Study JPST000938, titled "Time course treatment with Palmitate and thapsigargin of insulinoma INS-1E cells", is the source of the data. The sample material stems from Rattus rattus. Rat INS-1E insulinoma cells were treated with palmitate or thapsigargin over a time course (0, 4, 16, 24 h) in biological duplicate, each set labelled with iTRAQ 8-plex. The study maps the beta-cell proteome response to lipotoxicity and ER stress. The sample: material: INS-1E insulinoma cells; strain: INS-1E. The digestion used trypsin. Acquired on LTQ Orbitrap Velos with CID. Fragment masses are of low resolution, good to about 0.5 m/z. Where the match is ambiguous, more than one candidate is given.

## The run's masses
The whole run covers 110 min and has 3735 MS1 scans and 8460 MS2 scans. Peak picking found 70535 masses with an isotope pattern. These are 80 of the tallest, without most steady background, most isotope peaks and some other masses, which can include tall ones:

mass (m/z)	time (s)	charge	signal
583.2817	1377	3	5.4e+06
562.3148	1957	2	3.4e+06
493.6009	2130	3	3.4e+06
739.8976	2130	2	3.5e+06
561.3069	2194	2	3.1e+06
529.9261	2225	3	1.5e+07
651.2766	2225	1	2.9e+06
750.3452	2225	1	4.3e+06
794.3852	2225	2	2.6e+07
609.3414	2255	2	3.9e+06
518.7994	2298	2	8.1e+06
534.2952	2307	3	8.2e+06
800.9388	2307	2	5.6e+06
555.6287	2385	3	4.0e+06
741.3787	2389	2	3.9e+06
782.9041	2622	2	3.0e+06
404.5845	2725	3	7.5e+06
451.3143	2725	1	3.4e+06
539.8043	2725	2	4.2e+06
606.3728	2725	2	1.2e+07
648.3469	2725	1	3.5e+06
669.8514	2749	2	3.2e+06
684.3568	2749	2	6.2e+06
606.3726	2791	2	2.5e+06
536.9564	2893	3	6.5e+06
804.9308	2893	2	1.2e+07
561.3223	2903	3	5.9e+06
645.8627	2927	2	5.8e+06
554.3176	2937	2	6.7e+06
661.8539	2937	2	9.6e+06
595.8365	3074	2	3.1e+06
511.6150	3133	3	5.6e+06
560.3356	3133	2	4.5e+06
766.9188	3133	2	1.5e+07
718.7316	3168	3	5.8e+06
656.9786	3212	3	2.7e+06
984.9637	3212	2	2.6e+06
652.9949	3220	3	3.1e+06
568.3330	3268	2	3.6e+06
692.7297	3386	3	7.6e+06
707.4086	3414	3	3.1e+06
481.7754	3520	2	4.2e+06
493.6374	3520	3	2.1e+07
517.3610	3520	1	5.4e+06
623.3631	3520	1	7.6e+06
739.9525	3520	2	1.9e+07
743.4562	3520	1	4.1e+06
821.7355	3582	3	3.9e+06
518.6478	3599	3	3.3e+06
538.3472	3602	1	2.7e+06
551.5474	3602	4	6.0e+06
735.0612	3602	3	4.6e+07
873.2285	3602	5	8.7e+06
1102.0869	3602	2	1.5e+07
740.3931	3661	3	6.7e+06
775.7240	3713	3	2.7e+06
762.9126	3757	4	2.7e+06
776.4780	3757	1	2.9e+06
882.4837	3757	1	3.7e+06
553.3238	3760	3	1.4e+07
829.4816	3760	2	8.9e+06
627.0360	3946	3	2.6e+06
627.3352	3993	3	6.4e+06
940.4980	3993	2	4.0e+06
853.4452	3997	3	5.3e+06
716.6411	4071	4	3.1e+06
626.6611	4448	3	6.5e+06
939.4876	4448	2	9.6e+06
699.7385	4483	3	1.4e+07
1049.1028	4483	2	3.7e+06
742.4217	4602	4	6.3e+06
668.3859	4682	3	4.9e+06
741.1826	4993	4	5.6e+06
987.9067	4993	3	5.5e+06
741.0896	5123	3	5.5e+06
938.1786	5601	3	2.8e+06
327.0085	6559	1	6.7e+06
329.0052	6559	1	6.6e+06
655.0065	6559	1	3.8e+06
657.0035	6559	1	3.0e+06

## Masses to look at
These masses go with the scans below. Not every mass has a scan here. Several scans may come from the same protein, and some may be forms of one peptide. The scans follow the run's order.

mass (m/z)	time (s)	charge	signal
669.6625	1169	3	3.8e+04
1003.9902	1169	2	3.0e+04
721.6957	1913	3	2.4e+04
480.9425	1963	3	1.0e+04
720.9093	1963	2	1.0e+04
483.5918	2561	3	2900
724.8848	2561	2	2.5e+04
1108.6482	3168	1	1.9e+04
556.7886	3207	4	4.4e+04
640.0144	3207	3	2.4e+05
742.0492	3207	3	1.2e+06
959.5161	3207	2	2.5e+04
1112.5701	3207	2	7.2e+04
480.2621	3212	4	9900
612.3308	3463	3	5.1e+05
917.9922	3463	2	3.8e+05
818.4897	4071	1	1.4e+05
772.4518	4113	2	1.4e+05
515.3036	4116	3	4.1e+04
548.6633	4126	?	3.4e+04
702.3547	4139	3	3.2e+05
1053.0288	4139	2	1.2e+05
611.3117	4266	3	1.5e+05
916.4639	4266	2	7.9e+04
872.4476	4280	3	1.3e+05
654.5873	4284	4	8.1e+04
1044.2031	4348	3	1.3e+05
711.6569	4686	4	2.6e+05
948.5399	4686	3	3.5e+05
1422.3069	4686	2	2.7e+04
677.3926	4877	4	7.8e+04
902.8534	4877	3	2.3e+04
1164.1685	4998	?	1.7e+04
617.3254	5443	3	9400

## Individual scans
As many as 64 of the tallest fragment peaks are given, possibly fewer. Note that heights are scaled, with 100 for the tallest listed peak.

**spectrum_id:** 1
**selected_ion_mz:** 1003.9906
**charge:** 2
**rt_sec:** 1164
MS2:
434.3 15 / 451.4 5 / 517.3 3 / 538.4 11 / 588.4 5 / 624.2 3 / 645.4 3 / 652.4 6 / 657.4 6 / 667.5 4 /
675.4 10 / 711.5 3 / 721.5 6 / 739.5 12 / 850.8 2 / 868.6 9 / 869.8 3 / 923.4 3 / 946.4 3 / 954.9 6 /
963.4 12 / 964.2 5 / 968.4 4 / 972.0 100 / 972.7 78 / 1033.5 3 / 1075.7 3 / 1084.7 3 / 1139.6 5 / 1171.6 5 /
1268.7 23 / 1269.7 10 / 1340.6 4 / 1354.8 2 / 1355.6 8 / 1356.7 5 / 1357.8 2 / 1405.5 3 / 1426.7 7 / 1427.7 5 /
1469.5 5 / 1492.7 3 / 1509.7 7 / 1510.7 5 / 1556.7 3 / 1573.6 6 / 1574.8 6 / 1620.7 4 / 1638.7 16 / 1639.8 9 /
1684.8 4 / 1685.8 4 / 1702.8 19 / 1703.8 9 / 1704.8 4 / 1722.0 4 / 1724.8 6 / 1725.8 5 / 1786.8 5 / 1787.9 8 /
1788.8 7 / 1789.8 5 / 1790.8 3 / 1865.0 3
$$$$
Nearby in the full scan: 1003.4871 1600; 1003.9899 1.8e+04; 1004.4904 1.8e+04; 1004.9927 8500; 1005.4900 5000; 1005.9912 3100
Leading candidate: [iTRAQ8plex]-EM[Oxidation]ASPSSESNESK[iTRAQ8plex] - 99%
Protein: SEC23-interacting protein (Sec23ip, A6IA18, Rattus norvegicus)
Interpreted peaks:
m/z 451.4: y1+
m/z 538.4: y2+
m/z 667.5: y3+
m/z 868.6: y5+
m/z 1084.7: y7+
m/z 1171.6: y8+
m/z 1268.7: y9+
m/z 1355.6: y10+
m/z 1426.7: y11+
m/z 1573.6: y12+
m/z 434.3: b1+
m/z 652.4: b3+
m/z 739.5: b4+
m/z 923.4: b6+
m/z 1139.6: b8+
m/z 1340.6: b10+
m/z 1469.5: b11+
m/z 721.5: b4-H2O+
m/z 624.2: a3+
m/z 711.5: a4+
m/z 869.8: y5+ isotope
m/z 1269.7: y9+ isotope
m/z 1356.7: y10+ isotope
m/z 1427.7: y11+ isotope
m/z 1574.8: y12+ isotope

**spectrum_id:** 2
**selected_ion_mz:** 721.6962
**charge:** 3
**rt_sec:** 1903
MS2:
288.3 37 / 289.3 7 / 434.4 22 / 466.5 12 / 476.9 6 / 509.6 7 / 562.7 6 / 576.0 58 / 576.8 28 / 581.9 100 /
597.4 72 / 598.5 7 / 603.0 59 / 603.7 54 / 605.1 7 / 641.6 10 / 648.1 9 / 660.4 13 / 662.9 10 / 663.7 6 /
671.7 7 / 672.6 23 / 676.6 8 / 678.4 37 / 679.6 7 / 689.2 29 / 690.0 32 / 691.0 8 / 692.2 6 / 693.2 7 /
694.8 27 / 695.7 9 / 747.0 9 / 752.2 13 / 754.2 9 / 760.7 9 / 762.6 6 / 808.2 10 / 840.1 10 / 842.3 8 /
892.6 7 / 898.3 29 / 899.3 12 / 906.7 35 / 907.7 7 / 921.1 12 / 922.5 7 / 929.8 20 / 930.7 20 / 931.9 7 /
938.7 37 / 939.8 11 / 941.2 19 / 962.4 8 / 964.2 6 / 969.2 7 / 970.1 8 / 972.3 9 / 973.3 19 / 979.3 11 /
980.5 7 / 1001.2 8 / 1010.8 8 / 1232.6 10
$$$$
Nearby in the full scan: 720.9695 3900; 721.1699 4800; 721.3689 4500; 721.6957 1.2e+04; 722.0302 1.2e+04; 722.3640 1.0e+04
Leading candidate: [Acetyl]-AQDQGEK[iTRAQ8plex]ENPM[Oxidation]RELR - 80%
Protein: Large ribosomal subunit protein uL5 (Rpl11, P62914, Rattus norvegicus), if the peptide is right
Interpreted peaks:
m/z 288.3: y2+
m/z 466.5: y7++
m/z 747.0: y9++
m/z 840.1: y11++
m/z 603.0: y12+++
m/z 641.6: y13+++
m/z 1232.6: b8+
m/z 938.7: b13++

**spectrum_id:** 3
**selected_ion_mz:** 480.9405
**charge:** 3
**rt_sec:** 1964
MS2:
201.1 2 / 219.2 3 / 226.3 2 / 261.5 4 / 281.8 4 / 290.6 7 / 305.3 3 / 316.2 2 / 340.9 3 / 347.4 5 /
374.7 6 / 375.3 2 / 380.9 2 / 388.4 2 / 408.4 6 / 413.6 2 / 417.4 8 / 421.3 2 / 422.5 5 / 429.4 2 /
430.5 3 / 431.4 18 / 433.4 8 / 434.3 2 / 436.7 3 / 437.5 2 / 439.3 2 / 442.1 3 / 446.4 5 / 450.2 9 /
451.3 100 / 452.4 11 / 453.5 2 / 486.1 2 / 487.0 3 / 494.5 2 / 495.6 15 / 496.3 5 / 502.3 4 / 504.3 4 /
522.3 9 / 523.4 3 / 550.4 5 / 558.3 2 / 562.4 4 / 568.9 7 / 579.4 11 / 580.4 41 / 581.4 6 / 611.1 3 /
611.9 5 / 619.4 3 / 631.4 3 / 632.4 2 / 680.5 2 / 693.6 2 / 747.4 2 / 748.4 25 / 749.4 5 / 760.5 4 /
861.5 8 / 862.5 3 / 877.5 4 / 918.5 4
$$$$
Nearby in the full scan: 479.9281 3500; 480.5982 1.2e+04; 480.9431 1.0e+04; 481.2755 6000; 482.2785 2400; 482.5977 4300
Leading candidate: [iTRAQ8plex]-QADEIEK[iTRAQ8plex] - 95%
Protein: Actin related protein 2/3 complex, subunit 4 (Arpc4, A0ABZ3NNN1, Rattus norvegicus)
Interpreted peaks:
m/z 451.3: y1+
m/z 580.4: y2+
m/z 693.6: y3+
m/z 504.3: b2+
m/z 619.4: b3+
m/z 748.4: b4+
m/z 861.5: b5+
m/z 431.4: b5++
m/z 562.4: y2-H2O+
m/z 495.6: b6++ or y6-H2O++
m/z 452.4: y1+ isotope
m/z 581.4: y2+ isotope
m/z 749.4: b4+ isotope
m/z 862.5: b5+ isotope

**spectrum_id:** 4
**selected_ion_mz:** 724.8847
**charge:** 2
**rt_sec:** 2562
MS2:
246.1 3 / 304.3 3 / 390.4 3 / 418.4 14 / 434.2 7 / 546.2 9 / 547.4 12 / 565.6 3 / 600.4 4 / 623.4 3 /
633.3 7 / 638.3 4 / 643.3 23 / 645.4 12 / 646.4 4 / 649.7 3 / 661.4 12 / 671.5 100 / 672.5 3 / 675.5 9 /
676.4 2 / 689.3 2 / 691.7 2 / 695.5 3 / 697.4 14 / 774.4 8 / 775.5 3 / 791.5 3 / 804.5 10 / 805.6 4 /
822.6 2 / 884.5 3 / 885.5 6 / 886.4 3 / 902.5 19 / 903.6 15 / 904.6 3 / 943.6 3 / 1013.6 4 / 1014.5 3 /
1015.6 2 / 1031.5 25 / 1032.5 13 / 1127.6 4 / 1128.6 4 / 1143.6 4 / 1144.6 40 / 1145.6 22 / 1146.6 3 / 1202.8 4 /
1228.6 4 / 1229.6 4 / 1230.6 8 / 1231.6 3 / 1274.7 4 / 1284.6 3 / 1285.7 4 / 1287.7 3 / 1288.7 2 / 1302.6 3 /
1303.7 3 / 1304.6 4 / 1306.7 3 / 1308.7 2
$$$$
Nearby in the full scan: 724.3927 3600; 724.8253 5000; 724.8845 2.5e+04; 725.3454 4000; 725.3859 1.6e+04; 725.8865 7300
Leading candidate: [iTRAQ8plex]-LEQEVNQER - 99%
Protein: Breakpoint cluster region protein (Bcr, F1LXF1, Rattus norvegicus)
Interpreted peaks:
m/z 304.3: y2+
m/z 546.2: y4+
m/z 645.4: y5+
m/z 774.4: y6+
m/z 902.5: y7+
m/z 1031.5: y8+
m/z 418.4: b1+
m/z 547.4: b2+
m/z 675.5: b3+
m/z 804.5: b4+
m/z 903.6: b5+
m/z 1274.7: b8+
m/z 884.5: y7-H2O+
m/z 1013.6: y8-H2O+
m/z 1127.6: b7-H2O+
m/z 390.4: a1+
m/z 646.4: y5+ isotope
m/z 676.4: b3+ isotope
m/z 775.5: y6+ isotope
m/z 805.6: b4+ isotope
m/z 904.6: b5+ isotope
m/z 1032.5: y8+ isotope

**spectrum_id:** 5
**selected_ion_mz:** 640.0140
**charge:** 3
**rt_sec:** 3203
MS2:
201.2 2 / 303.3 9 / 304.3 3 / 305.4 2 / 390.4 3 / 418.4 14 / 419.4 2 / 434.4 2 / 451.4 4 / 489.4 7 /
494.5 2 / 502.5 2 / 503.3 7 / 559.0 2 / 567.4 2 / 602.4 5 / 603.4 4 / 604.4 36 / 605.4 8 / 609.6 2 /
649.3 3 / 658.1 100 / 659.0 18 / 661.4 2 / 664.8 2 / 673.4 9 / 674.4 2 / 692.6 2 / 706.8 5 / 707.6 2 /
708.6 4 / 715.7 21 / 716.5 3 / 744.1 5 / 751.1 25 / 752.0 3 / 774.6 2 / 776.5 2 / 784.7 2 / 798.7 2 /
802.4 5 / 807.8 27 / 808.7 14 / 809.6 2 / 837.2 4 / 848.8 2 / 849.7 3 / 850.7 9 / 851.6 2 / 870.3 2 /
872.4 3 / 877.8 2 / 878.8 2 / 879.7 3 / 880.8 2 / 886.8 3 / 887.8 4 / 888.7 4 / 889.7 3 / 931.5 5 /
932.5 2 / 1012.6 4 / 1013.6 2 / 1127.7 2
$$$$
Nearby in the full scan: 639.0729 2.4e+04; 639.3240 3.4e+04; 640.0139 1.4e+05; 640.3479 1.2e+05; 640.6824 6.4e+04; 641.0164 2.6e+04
Leading candidate: [iTRAQ8plex]-LAN[Deamidated]GLGREEAVAEGAR - 98%
Protein: Interferon regulatory factor 2 binding protein 1 (Irf2bp1, D4AAZ8, Rattus norvegicus)
Interpreted peaks:
m/z 303.3: y3+
m/z 503.3: y5+
m/z 602.4: y6+
m/z 673.4: y7+
m/z 802.4: y8+
m/z 931.5: y9+
m/z 658.1: y13++
m/z 715.7: y14++
m/z 751.1: y15++
m/z 418.4: b1+
m/z 489.4: b2+
m/z 604.4: b3+
m/z 661.4: b4+
m/z 774.6: b5+
m/z 559.0: b8++
m/z 708.6: b11++
m/z 744.1: b12++
m/z 390.4: a1+
m/z 419.4: b1+ isotope
m/z 605.4: b3+ isotope
m/z 674.4: y7+ isotope
m/z 932.5: y9+ isotope

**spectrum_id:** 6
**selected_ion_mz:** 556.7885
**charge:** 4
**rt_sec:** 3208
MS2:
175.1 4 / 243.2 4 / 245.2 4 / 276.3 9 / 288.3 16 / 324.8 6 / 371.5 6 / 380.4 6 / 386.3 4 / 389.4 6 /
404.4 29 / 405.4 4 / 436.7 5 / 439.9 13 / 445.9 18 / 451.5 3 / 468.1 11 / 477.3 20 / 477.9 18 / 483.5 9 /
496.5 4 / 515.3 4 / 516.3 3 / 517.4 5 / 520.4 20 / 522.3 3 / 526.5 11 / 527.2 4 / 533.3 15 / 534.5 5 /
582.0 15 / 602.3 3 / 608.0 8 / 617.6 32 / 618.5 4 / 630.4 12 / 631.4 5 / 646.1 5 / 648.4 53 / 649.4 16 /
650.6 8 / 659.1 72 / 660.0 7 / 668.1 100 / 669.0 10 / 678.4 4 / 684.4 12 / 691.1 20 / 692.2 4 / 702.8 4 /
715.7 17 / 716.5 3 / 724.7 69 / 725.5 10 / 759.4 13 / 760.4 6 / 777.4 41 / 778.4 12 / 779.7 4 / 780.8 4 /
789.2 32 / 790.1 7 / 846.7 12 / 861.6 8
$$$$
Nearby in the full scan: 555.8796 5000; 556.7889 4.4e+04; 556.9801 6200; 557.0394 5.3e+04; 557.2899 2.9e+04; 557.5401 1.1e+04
Leading candidate: [iTRAQ8plex]-TQLERTEATLEDEQTR - 99%
Protein: Ribosome-binding protein 1 (Rrbp1, F1M853, Rattus norvegicus)
Interpreted peaks:
m/z 175.1: y1+
m/z 276.3: y2+
m/z 404.4: y3+
m/z 533.3: y4+
m/z 648.4: y5+
m/z 777.4: y6+
m/z 445.9: y7++
m/z 496.5: y8++
m/z 582.0: b7++
m/z 617.6: b8++
m/z 668.1: b9++
m/z 724.7: b10++
m/z 789.2: b11++
m/z 846.7: b12++
m/z 386.3: y3-H2O+
m/z 515.3: y4-H2O+
m/z 659.1: b9-H2O++
m/z 630.4: b3-NH3+ or y5-H2O+
m/z 759.4: b4-NH3+ or y6-H2O+
m/z 405.4: y3+ isotope
m/z 649.4: y5+ isotope
m/z 778.4: y6+ isotope

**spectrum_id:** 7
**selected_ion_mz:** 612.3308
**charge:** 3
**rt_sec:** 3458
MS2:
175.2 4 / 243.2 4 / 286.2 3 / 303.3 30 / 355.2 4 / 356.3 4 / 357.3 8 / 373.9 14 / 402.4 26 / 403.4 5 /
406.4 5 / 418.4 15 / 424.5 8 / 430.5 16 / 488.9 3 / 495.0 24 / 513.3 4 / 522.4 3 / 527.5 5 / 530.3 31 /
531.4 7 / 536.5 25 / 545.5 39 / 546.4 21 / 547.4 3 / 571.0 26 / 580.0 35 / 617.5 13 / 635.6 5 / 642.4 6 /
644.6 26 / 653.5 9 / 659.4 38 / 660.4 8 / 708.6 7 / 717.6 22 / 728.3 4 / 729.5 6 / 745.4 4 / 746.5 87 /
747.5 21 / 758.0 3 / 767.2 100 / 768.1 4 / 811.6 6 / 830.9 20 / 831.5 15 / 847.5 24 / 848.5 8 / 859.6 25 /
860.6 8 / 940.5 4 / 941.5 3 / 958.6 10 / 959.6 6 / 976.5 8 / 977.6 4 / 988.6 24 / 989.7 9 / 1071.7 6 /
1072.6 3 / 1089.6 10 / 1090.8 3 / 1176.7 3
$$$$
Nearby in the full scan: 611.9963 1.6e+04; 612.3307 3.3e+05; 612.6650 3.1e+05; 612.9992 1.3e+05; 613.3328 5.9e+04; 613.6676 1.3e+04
Leading candidate: [iTRAQ8plex]-LQAELETSEQVQR - 99%
Protein: Rab GTPase-binding effector protein 2 (Rabep2, Q62835, Rattus norvegicus)
Interpreted peaks:
m/z 175.2: y1+
m/z 303.3: y2+
m/z 402.4: y3+
m/z 530.3: y4+
m/z 659.4: y5+
m/z 373.9: y6++
m/z 847.5: y7+
m/z 424.5: y7++
m/z 976.5: y8+
m/z 488.9: y8++
m/z 418.4: b1+
m/z 617.5: b3+
m/z 859.6: b5+
m/z 430.5: b5++
m/z 988.6: b6+
m/z 495.0: b6++
m/z 1176.7: b8+
m/z 653.5: b9++
m/z 717.6: b10++
m/z 767.2: b11++
m/z 830.9: b12++
m/z 286.2: y2-NH3+
m/z 513.3: y4-NH3+
m/z 642.4: y5-NH3+
m/z 958.6: y8-H2O+
m/z 580.0: b8-H2O++
m/z 644.6: b9-H2O++
m/z 708.6: b10-H2O++
m/z 758.0: b11-H2O++
m/z 536.5: b7-H2O++ or y9-H2O++
m/z 545.5: y9++ or b7++
m/z 746.5: b4+ or y6+
m/z 1089.6: y9+ or b7+
m/z 403.4: y3+ isotope
m/z 531.4: y4+ isotope
m/z 660.4: y5+ isotope
m/z 848.5: y7+ isotope
m/z 860.6: b5+ isotope
m/z 959.6: y8-H2O+ isotope
m/z 977.6: y8+ isotope
m/z 989.7: b6+ isotope

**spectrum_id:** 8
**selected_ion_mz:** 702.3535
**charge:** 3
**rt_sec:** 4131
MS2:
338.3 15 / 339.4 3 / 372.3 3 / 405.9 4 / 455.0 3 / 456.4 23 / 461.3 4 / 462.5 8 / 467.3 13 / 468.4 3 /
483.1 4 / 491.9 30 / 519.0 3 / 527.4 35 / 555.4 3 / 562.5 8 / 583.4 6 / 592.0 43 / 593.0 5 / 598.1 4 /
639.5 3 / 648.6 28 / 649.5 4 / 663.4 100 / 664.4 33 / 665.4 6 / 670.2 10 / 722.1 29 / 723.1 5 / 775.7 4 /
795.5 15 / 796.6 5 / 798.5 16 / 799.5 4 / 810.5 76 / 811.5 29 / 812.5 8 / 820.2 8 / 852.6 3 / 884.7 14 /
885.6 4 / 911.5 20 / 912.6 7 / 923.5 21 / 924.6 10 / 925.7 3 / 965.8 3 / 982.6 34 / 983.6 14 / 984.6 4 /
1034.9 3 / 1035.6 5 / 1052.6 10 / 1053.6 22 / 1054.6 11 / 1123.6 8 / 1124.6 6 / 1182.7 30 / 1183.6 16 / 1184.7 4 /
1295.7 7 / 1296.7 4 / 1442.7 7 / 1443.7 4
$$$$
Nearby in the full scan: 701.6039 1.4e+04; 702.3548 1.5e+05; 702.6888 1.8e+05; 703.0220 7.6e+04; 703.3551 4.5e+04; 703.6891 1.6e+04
Leading candidate: [iTRAQ8plex]-SYENLAAEIM[Oxidation]PVEYR - 99%
Protein: Hook microtubule-tethering protein 1 (Hook1, A0ABK0LH30, Rattus norvegicus)
Interpreted peaks:
m/z 338.3: y2+
m/z 467.3: y3+
m/z 663.4: y5+
m/z 810.5: y6+
m/z 405.9: y6++
m/z 923.5: y7+
m/z 462.5: y7++
m/z 1052.6: y8+
m/z 1123.6: y9+
m/z 562.5: y9++
m/z 598.1: y10++
m/z 555.4: b2+
m/z 798.5: b4+
m/z 911.5: b5+
m/z 456.4: b5++
m/z 982.6: b6+
m/z 491.9: b6++
m/z 1053.6: b7+
m/z 1182.7: b8+
m/z 592.0: b8++
m/z 1295.7: b9+
m/z 648.6: b9++
m/z 1442.7: b10+
m/z 722.1: b10++
m/z 820.2: b12++
m/z 884.7: b13++
m/z 639.5: b9-H2O++
m/z 527.4: b7++ or a2+
m/z 468.4: y3+ isotope
m/z 664.4: y5+ isotope
m/z 799.5: b4+ isotope
m/z 811.5: y6+ isotope
m/z 912.6: b5+ isotope
m/z 924.6: y7+ isotope
m/z 983.6: b6+ isotope
m/z 1054.6: b7+ isotope
m/z 1124.6: y9+ isotope
m/z 1183.6: b8+ isotope
m/z 1296.7: b9+ isotope
m/z 1443.7: b10+ isotope

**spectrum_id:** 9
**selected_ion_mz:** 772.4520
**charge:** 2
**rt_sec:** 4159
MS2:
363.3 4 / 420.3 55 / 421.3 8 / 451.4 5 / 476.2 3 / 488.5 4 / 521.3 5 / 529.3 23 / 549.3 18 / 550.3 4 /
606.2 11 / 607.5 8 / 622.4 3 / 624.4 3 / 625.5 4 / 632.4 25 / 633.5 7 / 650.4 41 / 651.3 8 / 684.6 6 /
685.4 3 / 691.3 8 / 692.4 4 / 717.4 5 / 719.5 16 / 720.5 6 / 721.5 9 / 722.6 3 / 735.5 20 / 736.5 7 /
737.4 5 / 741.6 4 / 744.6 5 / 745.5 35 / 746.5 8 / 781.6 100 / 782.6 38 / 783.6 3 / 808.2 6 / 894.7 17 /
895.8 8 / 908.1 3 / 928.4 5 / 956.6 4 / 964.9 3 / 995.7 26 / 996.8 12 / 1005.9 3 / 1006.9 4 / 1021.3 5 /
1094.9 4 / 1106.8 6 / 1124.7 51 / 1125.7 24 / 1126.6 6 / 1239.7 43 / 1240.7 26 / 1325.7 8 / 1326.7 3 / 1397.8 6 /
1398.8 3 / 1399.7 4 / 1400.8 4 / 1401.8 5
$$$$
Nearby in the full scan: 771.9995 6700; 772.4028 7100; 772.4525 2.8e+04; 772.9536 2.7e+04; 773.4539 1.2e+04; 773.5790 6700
Leading candidate: [iTRAQ8plex]-DETIPPVSLLR - 99%
Protein: Acyl-coenzyme A thioesterase 2, mitochondrial (Acot2, O55171, Rattus norvegicus)
Interpreted peaks:
m/z 488.5: y4+
m/z 684.6: y6+
m/z 781.6: y7+
m/z 894.7: y8+
m/z 995.7: y9+
m/z 1124.7: y10+
m/z 420.3: b1+
m/z 549.3: b2+
m/z 650.4: b3+
m/z 1106.8: y10-H2O+
m/z 632.4: b3-H2O+
m/z 745.5: b4-H2O+
m/z 521.3: a2+
m/z 622.4: a3+
m/z 735.5: a4+
m/z 421.3: b1+ isotope
m/z 550.3: b2+ isotope
m/z 633.5: b3-H2O+ isotope
m/z 651.3: b3+ isotope
m/z 685.4: y6+ isotope
m/z 746.5: b4-H2O+ isotope
m/z 782.6: y7+ isotope
m/z 895.8: y8+ isotope
m/z 996.8: y9+ isotope

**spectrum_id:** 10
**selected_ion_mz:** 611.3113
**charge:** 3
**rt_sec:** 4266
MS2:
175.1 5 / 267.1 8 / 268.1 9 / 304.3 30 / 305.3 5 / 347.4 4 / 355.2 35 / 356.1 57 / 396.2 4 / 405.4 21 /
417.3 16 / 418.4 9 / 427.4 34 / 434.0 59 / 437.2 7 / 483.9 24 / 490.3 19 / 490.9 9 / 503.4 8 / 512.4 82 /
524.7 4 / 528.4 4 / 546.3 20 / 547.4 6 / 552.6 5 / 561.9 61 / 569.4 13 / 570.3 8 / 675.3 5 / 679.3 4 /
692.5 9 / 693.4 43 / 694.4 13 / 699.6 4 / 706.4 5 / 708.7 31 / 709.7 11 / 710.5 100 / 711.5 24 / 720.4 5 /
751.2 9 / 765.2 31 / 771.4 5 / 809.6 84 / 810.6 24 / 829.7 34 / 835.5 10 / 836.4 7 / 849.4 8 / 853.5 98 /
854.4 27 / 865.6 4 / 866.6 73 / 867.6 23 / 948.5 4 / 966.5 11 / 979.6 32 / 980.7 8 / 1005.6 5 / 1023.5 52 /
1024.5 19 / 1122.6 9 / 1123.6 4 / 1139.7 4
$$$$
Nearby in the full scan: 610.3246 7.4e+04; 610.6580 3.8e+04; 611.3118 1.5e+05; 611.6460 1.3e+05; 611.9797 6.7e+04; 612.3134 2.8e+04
Leading candidate: [iTRAQ8plex]-EYIVGLC[Carbamidomethyl]M[Oxidation]EIER - 99%
Protein: Coatomer subunit alpha (Copa, G3V6T1, Rattus norvegicus)
Interpreted peaks:
m/z 175.1: y1+
m/z 304.3: y2+
m/z 417.3: y3+
m/z 546.3: y4+
m/z 693.4: y5+
m/z 347.4: y5++
m/z 853.5: y6+
m/z 427.4: y6++
m/z 966.5: y7+
m/z 483.9: y7++
m/z 1023.5: y8+
m/z 512.4: y8++
m/z 1122.6: y9+
m/z 561.9: y9++
m/z 710.5: b3+
m/z 809.6: b4+
m/z 405.4: b4++
m/z 866.6: b5+
m/z 979.6: b6+
m/z 490.3: b6++
m/z 1139.7: b7+
m/z 708.7: b9++
m/z 765.2: b10++
m/z 829.7: b11++
m/z 528.4: y4-H2O+
m/z 675.3: y5-H2O+
m/z 948.5: y7-H2O+
m/z 1005.6: y8-H2O+
m/z 503.4: y8-H2O++
m/z 692.5: b3-H2O+
m/z 569.4: a2+
m/z 547.4: y4+ isotope
m/z 694.4: y5+ isotope
m/z 711.5: b3+ isotope
m/z 810.6: b4+ isotope
m/z 854.4: y6+ isotope
m/z 867.6: b5+ isotope
m/z 980.7: b6+ isotope
m/z 1024.5: y8+ isotope
m/z 1123.6: y9+ isotope

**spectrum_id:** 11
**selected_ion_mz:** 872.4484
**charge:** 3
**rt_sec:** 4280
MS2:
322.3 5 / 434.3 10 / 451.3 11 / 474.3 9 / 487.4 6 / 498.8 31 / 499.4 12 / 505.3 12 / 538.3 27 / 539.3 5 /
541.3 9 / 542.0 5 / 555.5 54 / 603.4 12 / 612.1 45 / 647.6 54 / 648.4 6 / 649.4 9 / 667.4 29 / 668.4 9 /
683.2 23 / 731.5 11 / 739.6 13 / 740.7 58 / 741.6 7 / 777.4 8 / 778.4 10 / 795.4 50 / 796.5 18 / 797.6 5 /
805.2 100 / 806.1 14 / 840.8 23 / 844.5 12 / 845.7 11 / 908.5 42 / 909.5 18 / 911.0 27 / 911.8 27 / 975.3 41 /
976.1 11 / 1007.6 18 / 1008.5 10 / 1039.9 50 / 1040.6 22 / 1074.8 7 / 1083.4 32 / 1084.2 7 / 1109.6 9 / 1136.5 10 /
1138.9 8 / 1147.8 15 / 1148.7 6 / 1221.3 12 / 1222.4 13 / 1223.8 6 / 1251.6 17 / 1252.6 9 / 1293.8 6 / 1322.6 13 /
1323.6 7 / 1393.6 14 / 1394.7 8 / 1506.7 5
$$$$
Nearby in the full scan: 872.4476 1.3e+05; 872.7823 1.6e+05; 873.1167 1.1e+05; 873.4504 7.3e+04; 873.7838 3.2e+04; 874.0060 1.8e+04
Leading candidate: [iTRAQ8plex]-SLPHQEILAADEVLQESEM[Oxidation]R - 99%
Protein: Zinc finger protein 148 (Znf148, Q62806, Rattus norvegicus)
Interpreted peaks:
m/z 322.3: y2+
m/z 451.3: y3+
m/z 538.3: y4+
m/z 667.4: y5+
m/z 795.4: y6+
m/z 908.5: y7+
m/z 1007.6: y8+
m/z 1136.5: y9+
m/z 1251.6: y10+
m/z 1322.6: y11+
m/z 1393.6: y12+
m/z 1506.7: y13+
m/z 505.3: b2+
m/z 739.6: b4+
m/z 498.8: b6++
m/z 1109.6: b7+
m/z 555.5: b7++
m/z 612.1: b8++
m/z 1293.8: b9+
m/z 647.6: b9++
m/z 683.2: b10++
m/z 740.7: b11++
m/z 805.2: b12++
m/z 911.0: b14++
m/z 975.3: b15++
m/z 1039.9: b16++
m/z 1083.4: b17++
m/z 1147.8: b18++
m/z 1221.3: b19++
m/z 649.4: y5-H2O+
m/z 777.4: y6-H2O+
m/z 778.4: y6-NH3+
m/z 487.4: b2-H2O+
m/z 731.5: b11-H2O++
m/z 1138.9: b18-H2O++
m/z 434.3: b5++ or y3-NH3+
m/z 539.3: y4+ isotope
m/z 668.4: y5+ isotope
m/z 796.5: y6+ isotope
m/z 909.5: y7+ isotope
m/z 1008.5: y8+ isotope
m/z 1252.6: y10+ isotope
m/z 1323.6: y11+ isotope
m/z 1394.7: y12+ isotope

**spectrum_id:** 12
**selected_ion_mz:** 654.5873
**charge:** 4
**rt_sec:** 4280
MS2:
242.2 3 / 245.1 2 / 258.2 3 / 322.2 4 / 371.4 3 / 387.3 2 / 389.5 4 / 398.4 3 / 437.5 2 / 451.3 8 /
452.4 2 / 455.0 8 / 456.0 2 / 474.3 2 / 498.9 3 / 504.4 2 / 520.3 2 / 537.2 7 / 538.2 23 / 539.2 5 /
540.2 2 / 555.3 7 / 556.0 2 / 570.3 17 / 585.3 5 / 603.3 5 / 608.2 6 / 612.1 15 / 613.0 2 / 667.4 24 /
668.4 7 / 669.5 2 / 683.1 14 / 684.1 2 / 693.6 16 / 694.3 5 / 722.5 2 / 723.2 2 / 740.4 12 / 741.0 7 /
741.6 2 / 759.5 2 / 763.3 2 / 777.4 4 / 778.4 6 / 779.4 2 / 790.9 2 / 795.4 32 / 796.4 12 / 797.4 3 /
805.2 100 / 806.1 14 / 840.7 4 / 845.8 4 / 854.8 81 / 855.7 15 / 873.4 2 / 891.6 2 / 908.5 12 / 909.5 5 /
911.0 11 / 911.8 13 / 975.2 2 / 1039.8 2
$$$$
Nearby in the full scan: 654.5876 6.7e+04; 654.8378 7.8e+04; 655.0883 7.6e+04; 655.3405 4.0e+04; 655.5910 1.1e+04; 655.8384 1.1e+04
Same neutral mass as scan 11, at another charge and at about the same time. Recurring here: that scan's b14++, b15++, y2+, y3+, y4+, y5+, y6+ and y7+.
Leading candidate: [iTRAQ8plex]-SLPHQEILAADEVLQESEM[Oxidation]R - 99%
Protein: Zinc finger protein 148 (Znf148, Q62806, Rattus norvegicus)
Interpreted peaks:
m/z 322.2: y2+
m/z 451.3: y3+
m/z 538.2: y4+
m/z 667.4: y5+
m/z 795.4: y6+
m/z 908.5: y7+
m/z 455.0: y7++
m/z 498.9: b6++
m/z 612.1: b8++
m/z 683.1: b10++
m/z 740.4: b11++
m/z 805.2: b12++
m/z 854.8: b13++
m/z 911.0: b14++
m/z 975.2: b15++
m/z 777.4: y6-H2O+
m/z 778.4: y6-NH3+
m/z 452.4: y3+ isotope
m/z 539.2: y4+ isotope
m/z 668.4: y5+ isotope
m/z 779.4: y6-NH3+ isotope
m/z 796.4: y6+ isotope
m/z 909.5: y7+ isotope

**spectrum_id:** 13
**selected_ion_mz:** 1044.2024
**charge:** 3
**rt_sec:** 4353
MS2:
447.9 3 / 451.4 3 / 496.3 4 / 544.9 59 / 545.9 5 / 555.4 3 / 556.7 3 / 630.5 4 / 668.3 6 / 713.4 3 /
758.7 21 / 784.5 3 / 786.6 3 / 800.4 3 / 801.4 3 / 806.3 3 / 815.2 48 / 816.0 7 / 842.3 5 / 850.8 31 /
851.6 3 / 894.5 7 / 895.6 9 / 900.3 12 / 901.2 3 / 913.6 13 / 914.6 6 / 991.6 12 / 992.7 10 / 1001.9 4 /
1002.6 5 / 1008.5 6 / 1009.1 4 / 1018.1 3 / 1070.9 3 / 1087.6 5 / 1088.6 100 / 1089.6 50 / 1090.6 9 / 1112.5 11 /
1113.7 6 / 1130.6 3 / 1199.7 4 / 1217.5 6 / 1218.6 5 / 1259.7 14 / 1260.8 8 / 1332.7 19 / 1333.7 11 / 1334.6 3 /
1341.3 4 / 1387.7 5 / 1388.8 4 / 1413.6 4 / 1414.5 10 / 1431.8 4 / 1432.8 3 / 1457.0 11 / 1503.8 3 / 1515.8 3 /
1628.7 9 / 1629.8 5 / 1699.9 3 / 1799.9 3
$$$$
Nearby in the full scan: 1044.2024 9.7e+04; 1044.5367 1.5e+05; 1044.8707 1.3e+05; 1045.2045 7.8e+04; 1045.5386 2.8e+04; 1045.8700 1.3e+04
Leading candidate: [iTRAQ8plex]-SYSASIQAFQQIAVDEPPPEGC[Carbamidomethyl]K[iTRAQ8plex] - 99%
Protein: UDP-glucose:glycoprotein glucosyltransferase 1 (Uggt1, Q9JLA3, Rattus norvegicus)
Interpreted peaks:
m/z 451.4: y1+
m/z 668.3: y3+
m/z 894.5: y5+
m/z 447.9: y5++
m/z 991.6: y6+
m/z 496.3: y6++
m/z 1088.6: y7+
m/z 544.9: y7++
m/z 1217.5: y8+
m/z 1332.7: y9+
m/z 1431.8: y10+
m/z 555.4: b2+
m/z 713.4: b4+
m/z 800.4: b5+
m/z 913.6: b6+
m/z 1112.5: b8+
m/z 1259.7: b9+
m/z 1387.7: b10+
m/z 1515.8: b11+
m/z 758.7: b11++
m/z 1628.7: b12+
m/z 815.2: b12++
m/z 1699.9: b13+
m/z 850.8: b13++
m/z 900.3: b14++
m/z 1199.7: y8-H2O+
m/z 1414.5: y10-NH3+
m/z 895.6: b6-H2O+
m/z 914.6: b6+ isotope
m/z 992.7: y6+ isotope
m/z 1089.6: y7+ isotope
m/z 1113.7: b8+ isotope
m/z 1218.6: y8+ isotope
m/z 1333.7: y9+ isotope
m/z 1388.8: b10+ isotope
m/z 1432.8: y10+ isotope
m/z 1629.8: b12+ isotope

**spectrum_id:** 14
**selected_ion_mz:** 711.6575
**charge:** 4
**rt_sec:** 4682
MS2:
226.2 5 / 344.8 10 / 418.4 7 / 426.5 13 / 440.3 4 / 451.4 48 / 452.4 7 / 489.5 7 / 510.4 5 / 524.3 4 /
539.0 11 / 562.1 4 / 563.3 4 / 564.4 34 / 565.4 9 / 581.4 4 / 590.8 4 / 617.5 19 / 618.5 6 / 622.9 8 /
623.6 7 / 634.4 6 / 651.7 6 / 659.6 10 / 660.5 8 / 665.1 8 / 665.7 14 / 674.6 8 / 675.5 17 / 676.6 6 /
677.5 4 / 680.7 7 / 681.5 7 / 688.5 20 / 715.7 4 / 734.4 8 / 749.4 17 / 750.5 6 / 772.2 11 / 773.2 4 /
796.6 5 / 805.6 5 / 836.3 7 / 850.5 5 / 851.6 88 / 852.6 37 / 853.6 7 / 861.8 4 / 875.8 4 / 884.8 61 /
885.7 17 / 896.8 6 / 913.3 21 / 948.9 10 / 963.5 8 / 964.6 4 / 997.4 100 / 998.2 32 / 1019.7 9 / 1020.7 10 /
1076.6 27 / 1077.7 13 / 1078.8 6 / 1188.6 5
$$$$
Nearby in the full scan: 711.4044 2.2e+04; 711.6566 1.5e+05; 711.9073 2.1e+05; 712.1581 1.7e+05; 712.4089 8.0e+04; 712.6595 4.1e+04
Leading candidate: [iTRAQ8plex]-LAQAYPAGPPTLDPINDLQLK[iTRAQ8plex] - 99%
Protein: SKI2 subunit of superkiller complex (Skic2, A0ABK0KVJ4, Rattus norvegicus)
Interpreted peaks:
m/z 451.4: y1+
m/z 564.4: y2+
m/z 805.6: y4+
m/z 622.9: y8++
m/z 836.3: y12++
m/z 884.8: y13++
m/z 913.3: y14++
m/z 948.9: y15++
m/z 997.4: y16++
m/z 418.4: b1+
m/z 489.5: b2+
m/z 617.5: b3+
m/z 688.5: b4+
m/z 344.8: b4++
m/z 851.6: b5+
m/z 426.5: b5++
m/z 1019.7: b7+
m/z 1076.6: b8+
m/z 539.0: b8++
m/z 674.6: y3-H2O+
m/z 675.5: y3-NH3+
m/z 452.4: y1+ isotope
m/z 565.4: y2+ isotope
m/z 618.5: b3+ isotope
m/z 676.6: y3-NH3+ isotope
m/z 852.6: b5+ isotope
m/z 1077.7: b8+ isotope

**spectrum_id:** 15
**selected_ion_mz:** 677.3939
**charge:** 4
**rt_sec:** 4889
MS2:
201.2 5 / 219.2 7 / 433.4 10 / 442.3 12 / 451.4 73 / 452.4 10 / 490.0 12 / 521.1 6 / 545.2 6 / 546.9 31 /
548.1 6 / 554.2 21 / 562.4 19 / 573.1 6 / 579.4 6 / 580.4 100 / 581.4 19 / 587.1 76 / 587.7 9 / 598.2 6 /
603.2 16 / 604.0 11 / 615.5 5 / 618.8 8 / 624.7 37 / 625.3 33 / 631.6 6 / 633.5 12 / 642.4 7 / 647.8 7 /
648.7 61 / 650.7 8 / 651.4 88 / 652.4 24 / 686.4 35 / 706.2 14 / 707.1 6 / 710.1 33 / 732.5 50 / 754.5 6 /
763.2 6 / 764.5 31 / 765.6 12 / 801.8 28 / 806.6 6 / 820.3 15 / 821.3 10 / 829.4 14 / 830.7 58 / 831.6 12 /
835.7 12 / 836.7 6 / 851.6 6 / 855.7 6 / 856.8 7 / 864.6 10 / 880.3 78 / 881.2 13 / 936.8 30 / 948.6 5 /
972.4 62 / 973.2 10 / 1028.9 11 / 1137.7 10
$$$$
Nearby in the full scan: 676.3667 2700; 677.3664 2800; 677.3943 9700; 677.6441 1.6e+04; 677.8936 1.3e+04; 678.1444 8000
Leading candidate: [iTRAQ8plex]-HPDEPVLLEEPVVLALAEK[iTRAQ8plex] - 99%
Protein: Aldo-keto reductase family 1 member A1 (Akr1a1, P51635, Rattus norvegicus)
Interpreted peaks:
m/z 451.4: y1+
m/z 580.4: y2+
m/z 651.4: y3+
m/z 764.5: y4+
m/z 835.7: y5+
m/z 948.6: y6+
m/z 864.6: y13++
m/z 442.3: b1+
m/z 546.9: b7++
m/z 603.2: b8++
m/z 732.5: b10++
m/z 830.7: b12++
m/z 880.3: b13++
m/z 936.8: b14++
m/z 972.4: b15++
m/z 1028.9: b16++
m/z 433.4: y1-H2O+
m/z 562.4: y2-H2O+
m/z 633.5: y3-H2O+
m/z 855.7: y13-H2O++
m/z 452.4: y1+ isotope
m/z 581.4: y2+ isotope
m/z 652.4: y3+ isotope
m/z 765.6: y4+ isotope
m/z 836.7: y5+ isotope

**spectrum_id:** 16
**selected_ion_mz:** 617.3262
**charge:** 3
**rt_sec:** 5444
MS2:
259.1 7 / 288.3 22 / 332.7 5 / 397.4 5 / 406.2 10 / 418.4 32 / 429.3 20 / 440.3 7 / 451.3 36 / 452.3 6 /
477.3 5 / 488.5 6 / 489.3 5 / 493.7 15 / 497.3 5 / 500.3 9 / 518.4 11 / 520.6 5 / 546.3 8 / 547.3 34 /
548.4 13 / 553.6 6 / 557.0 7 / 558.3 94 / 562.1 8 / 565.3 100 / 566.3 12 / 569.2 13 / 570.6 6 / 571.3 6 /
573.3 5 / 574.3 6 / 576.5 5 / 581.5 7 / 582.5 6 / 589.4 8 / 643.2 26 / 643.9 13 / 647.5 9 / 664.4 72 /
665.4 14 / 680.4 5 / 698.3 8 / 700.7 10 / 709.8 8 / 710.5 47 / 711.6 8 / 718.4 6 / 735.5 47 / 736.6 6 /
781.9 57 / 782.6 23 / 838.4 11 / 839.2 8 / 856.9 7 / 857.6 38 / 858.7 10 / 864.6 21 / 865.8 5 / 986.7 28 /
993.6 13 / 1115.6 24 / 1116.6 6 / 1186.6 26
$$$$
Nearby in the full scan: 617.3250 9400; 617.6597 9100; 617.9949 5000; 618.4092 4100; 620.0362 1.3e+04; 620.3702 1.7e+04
Leading candidate: [iTRAQ8plex]-IEYFEEAVNYLR - 99%
Protein: Acyl-coenzyme A thioesterase 2, mitochondrial (Acot2, O55171, Rattus norvegicus) (or a close relative)
Interpreted peaks:
m/z 288.3: y2+
m/z 451.3: y3+
m/z 565.3: y4+
m/z 664.4: y5+
m/z 735.5: y6+
m/z 864.6: y7+
m/z 993.6: y8+
m/z 497.3: y8++
m/z 418.4: b1+
m/z 710.5: b3+
m/z 857.6: b4+
m/z 986.7: b5+
m/z 1115.6: b6+
m/z 558.3: b6++
m/z 1186.6: b7+
m/z 700.7: b9++
m/z 781.9: b10++
m/z 838.4: b11++
m/z 647.5: y5-NH3+
m/z 718.4: y6-NH3+
m/z 488.5: y8-H2O++
m/z 547.3: b2+ or y4-H2O+
m/z 643.2: b8++ or y10-H2O++
m/z 452.3: y3+ isotope
m/z 566.3: y4+ isotope
m/z 665.4: y5+ isotope
m/z 711.6: b3+ isotope
m/z 736.6: y6+ isotope
m/z 858.7: b4+ isotope
m/z 865.8: y7+ isotope
m/z 1116.6: b6+ isotope

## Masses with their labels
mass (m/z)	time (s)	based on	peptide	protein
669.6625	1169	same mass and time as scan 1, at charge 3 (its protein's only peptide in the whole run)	[iTRAQ8plex]-EM[Oxidation]ASPSSESNESK[iTRAQ8plex]	Sec23ip (rests on one peptide)
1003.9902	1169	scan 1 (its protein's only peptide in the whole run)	[iTRAQ8plex]-EM[Oxidation]ASPSSESNESK[iTRAQ8plex]	Sec23ip (rests on one peptide)
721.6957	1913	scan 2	[Acetyl]-AQDQGEK[iTRAQ8plex]ENPM[Oxidation]RELR (uncertain)	Rpl11, if the peptide is right
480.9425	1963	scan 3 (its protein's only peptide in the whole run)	[iTRAQ8plex]-QADEIEK[iTRAQ8plex]	Arpc4 (rests on one peptide)
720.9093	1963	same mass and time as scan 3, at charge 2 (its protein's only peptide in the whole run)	[iTRAQ8plex]-QADEIEK[iTRAQ8plex]	Arpc4 (rests on one peptide)
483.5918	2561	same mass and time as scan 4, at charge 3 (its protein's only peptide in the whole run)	[iTRAQ8plex]-LEQEVNQER	Bcr (rests on one peptide)
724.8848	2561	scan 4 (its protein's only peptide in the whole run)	[iTRAQ8plex]-LEQEVNQER	Bcr (rests on one peptide)
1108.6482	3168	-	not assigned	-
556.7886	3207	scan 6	[iTRAQ8plex]-TQLERTEATLEDEQTR	Rrbp1
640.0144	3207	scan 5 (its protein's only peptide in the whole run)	[iTRAQ8plex]-LAN[Deamidated]GLGREEAVAEGAR	Irf2bp1 (rests on one peptide)
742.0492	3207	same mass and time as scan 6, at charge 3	[iTRAQ8plex]-TQLERTEATLEDEQTR	Rrbp1
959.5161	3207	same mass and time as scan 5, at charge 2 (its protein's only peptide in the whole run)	[iTRAQ8plex]-LAN[Deamidated]GLGREEAVAEGAR	Irf2bp1 (rests on one peptide)
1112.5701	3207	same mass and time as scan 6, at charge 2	[iTRAQ8plex]-TQLERTEATLEDEQTR	Rrbp1
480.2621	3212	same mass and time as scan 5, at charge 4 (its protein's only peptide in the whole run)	[iTRAQ8plex]-LAN[Deamidated]GLGREEAVAEGAR	Irf2bp1 (rests on one peptide)
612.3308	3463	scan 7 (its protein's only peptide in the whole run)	[iTRAQ8plex]-LQAELETSEQVQR	Rabep2 (rests on one peptide)
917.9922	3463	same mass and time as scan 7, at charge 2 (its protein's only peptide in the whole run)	[iTRAQ8plex]-LQAELETSEQVQR	Rabep2 (rests on one peptide)
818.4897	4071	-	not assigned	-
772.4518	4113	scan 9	[iTRAQ8plex]-DETIPPVSLLR	Acot2
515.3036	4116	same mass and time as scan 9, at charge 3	[iTRAQ8plex]-DETIPPVSLLR	Acot2
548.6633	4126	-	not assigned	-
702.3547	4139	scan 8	[iTRAQ8plex]-SYENLAAEIM[Oxidation]PVEYR	Hook1
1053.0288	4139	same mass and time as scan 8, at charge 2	[iTRAQ8plex]-SYENLAAEIM[Oxidation]PVEYR	Hook1
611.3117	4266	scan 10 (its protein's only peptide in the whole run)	[iTRAQ8plex]-EYIVGLC[Carbamidomethyl]M[Oxidation]EIER	Copa (rests on one peptide)
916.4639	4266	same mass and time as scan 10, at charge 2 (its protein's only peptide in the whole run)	[iTRAQ8plex]-EYIVGLC[Carbamidomethyl]M[Oxidation]EIER	Copa (rests on one peptide)
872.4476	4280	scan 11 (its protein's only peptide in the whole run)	[iTRAQ8plex]-SLPHQEILAADEVLQESEM[Oxidation]R	Znf148 (rests on one peptide)
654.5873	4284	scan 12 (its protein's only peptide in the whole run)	[iTRAQ8plex]-SLPHQEILAADEVLQESEM[Oxidation]R	Znf148 (rests on one peptide)
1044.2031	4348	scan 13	[iTRAQ8plex]-SYSASIQAFQQIAVDEPPPEGC[Carbamidomethyl]K[iTRAQ8plex]	Uggt1
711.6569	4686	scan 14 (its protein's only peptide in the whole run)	[iTRAQ8plex]-LAQAYPAGPPTLDPINDLQLK[iTRAQ8plex]	Skic2 (rests on one peptide)
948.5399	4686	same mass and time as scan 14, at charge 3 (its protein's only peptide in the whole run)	[iTRAQ8plex]-LAQAYPAGPPTLDPINDLQLK[iTRAQ8plex]	Skic2 (rests on one peptide)
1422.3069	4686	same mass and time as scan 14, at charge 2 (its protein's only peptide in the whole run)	[iTRAQ8plex]-LAQAYPAGPPTLDPINDLQLK[iTRAQ8plex]	Skic2 (rests on one peptide)
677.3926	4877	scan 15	[iTRAQ8plex]-HPDEPVLLEEPVVLALAEK[iTRAQ8plex]	Akr1a1
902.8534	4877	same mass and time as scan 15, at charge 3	[iTRAQ8plex]-HPDEPVLLEEPVVLALAEK[iTRAQ8plex]	Akr1a1
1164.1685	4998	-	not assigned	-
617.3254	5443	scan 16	[iTRAQ8plex]-IEYFEEAVNYLR	Acot2 (or a close relative)

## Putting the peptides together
- Scans 9 and 16: 2 peptides of Acyl-coenzyme A thioesterase 2, mitochondrial (Acot2, O55171, Rattus norvegicus). These scans cover residues 246-257 and 310-320 of its 453 residues. 1 of the peptides could also come from a close relative.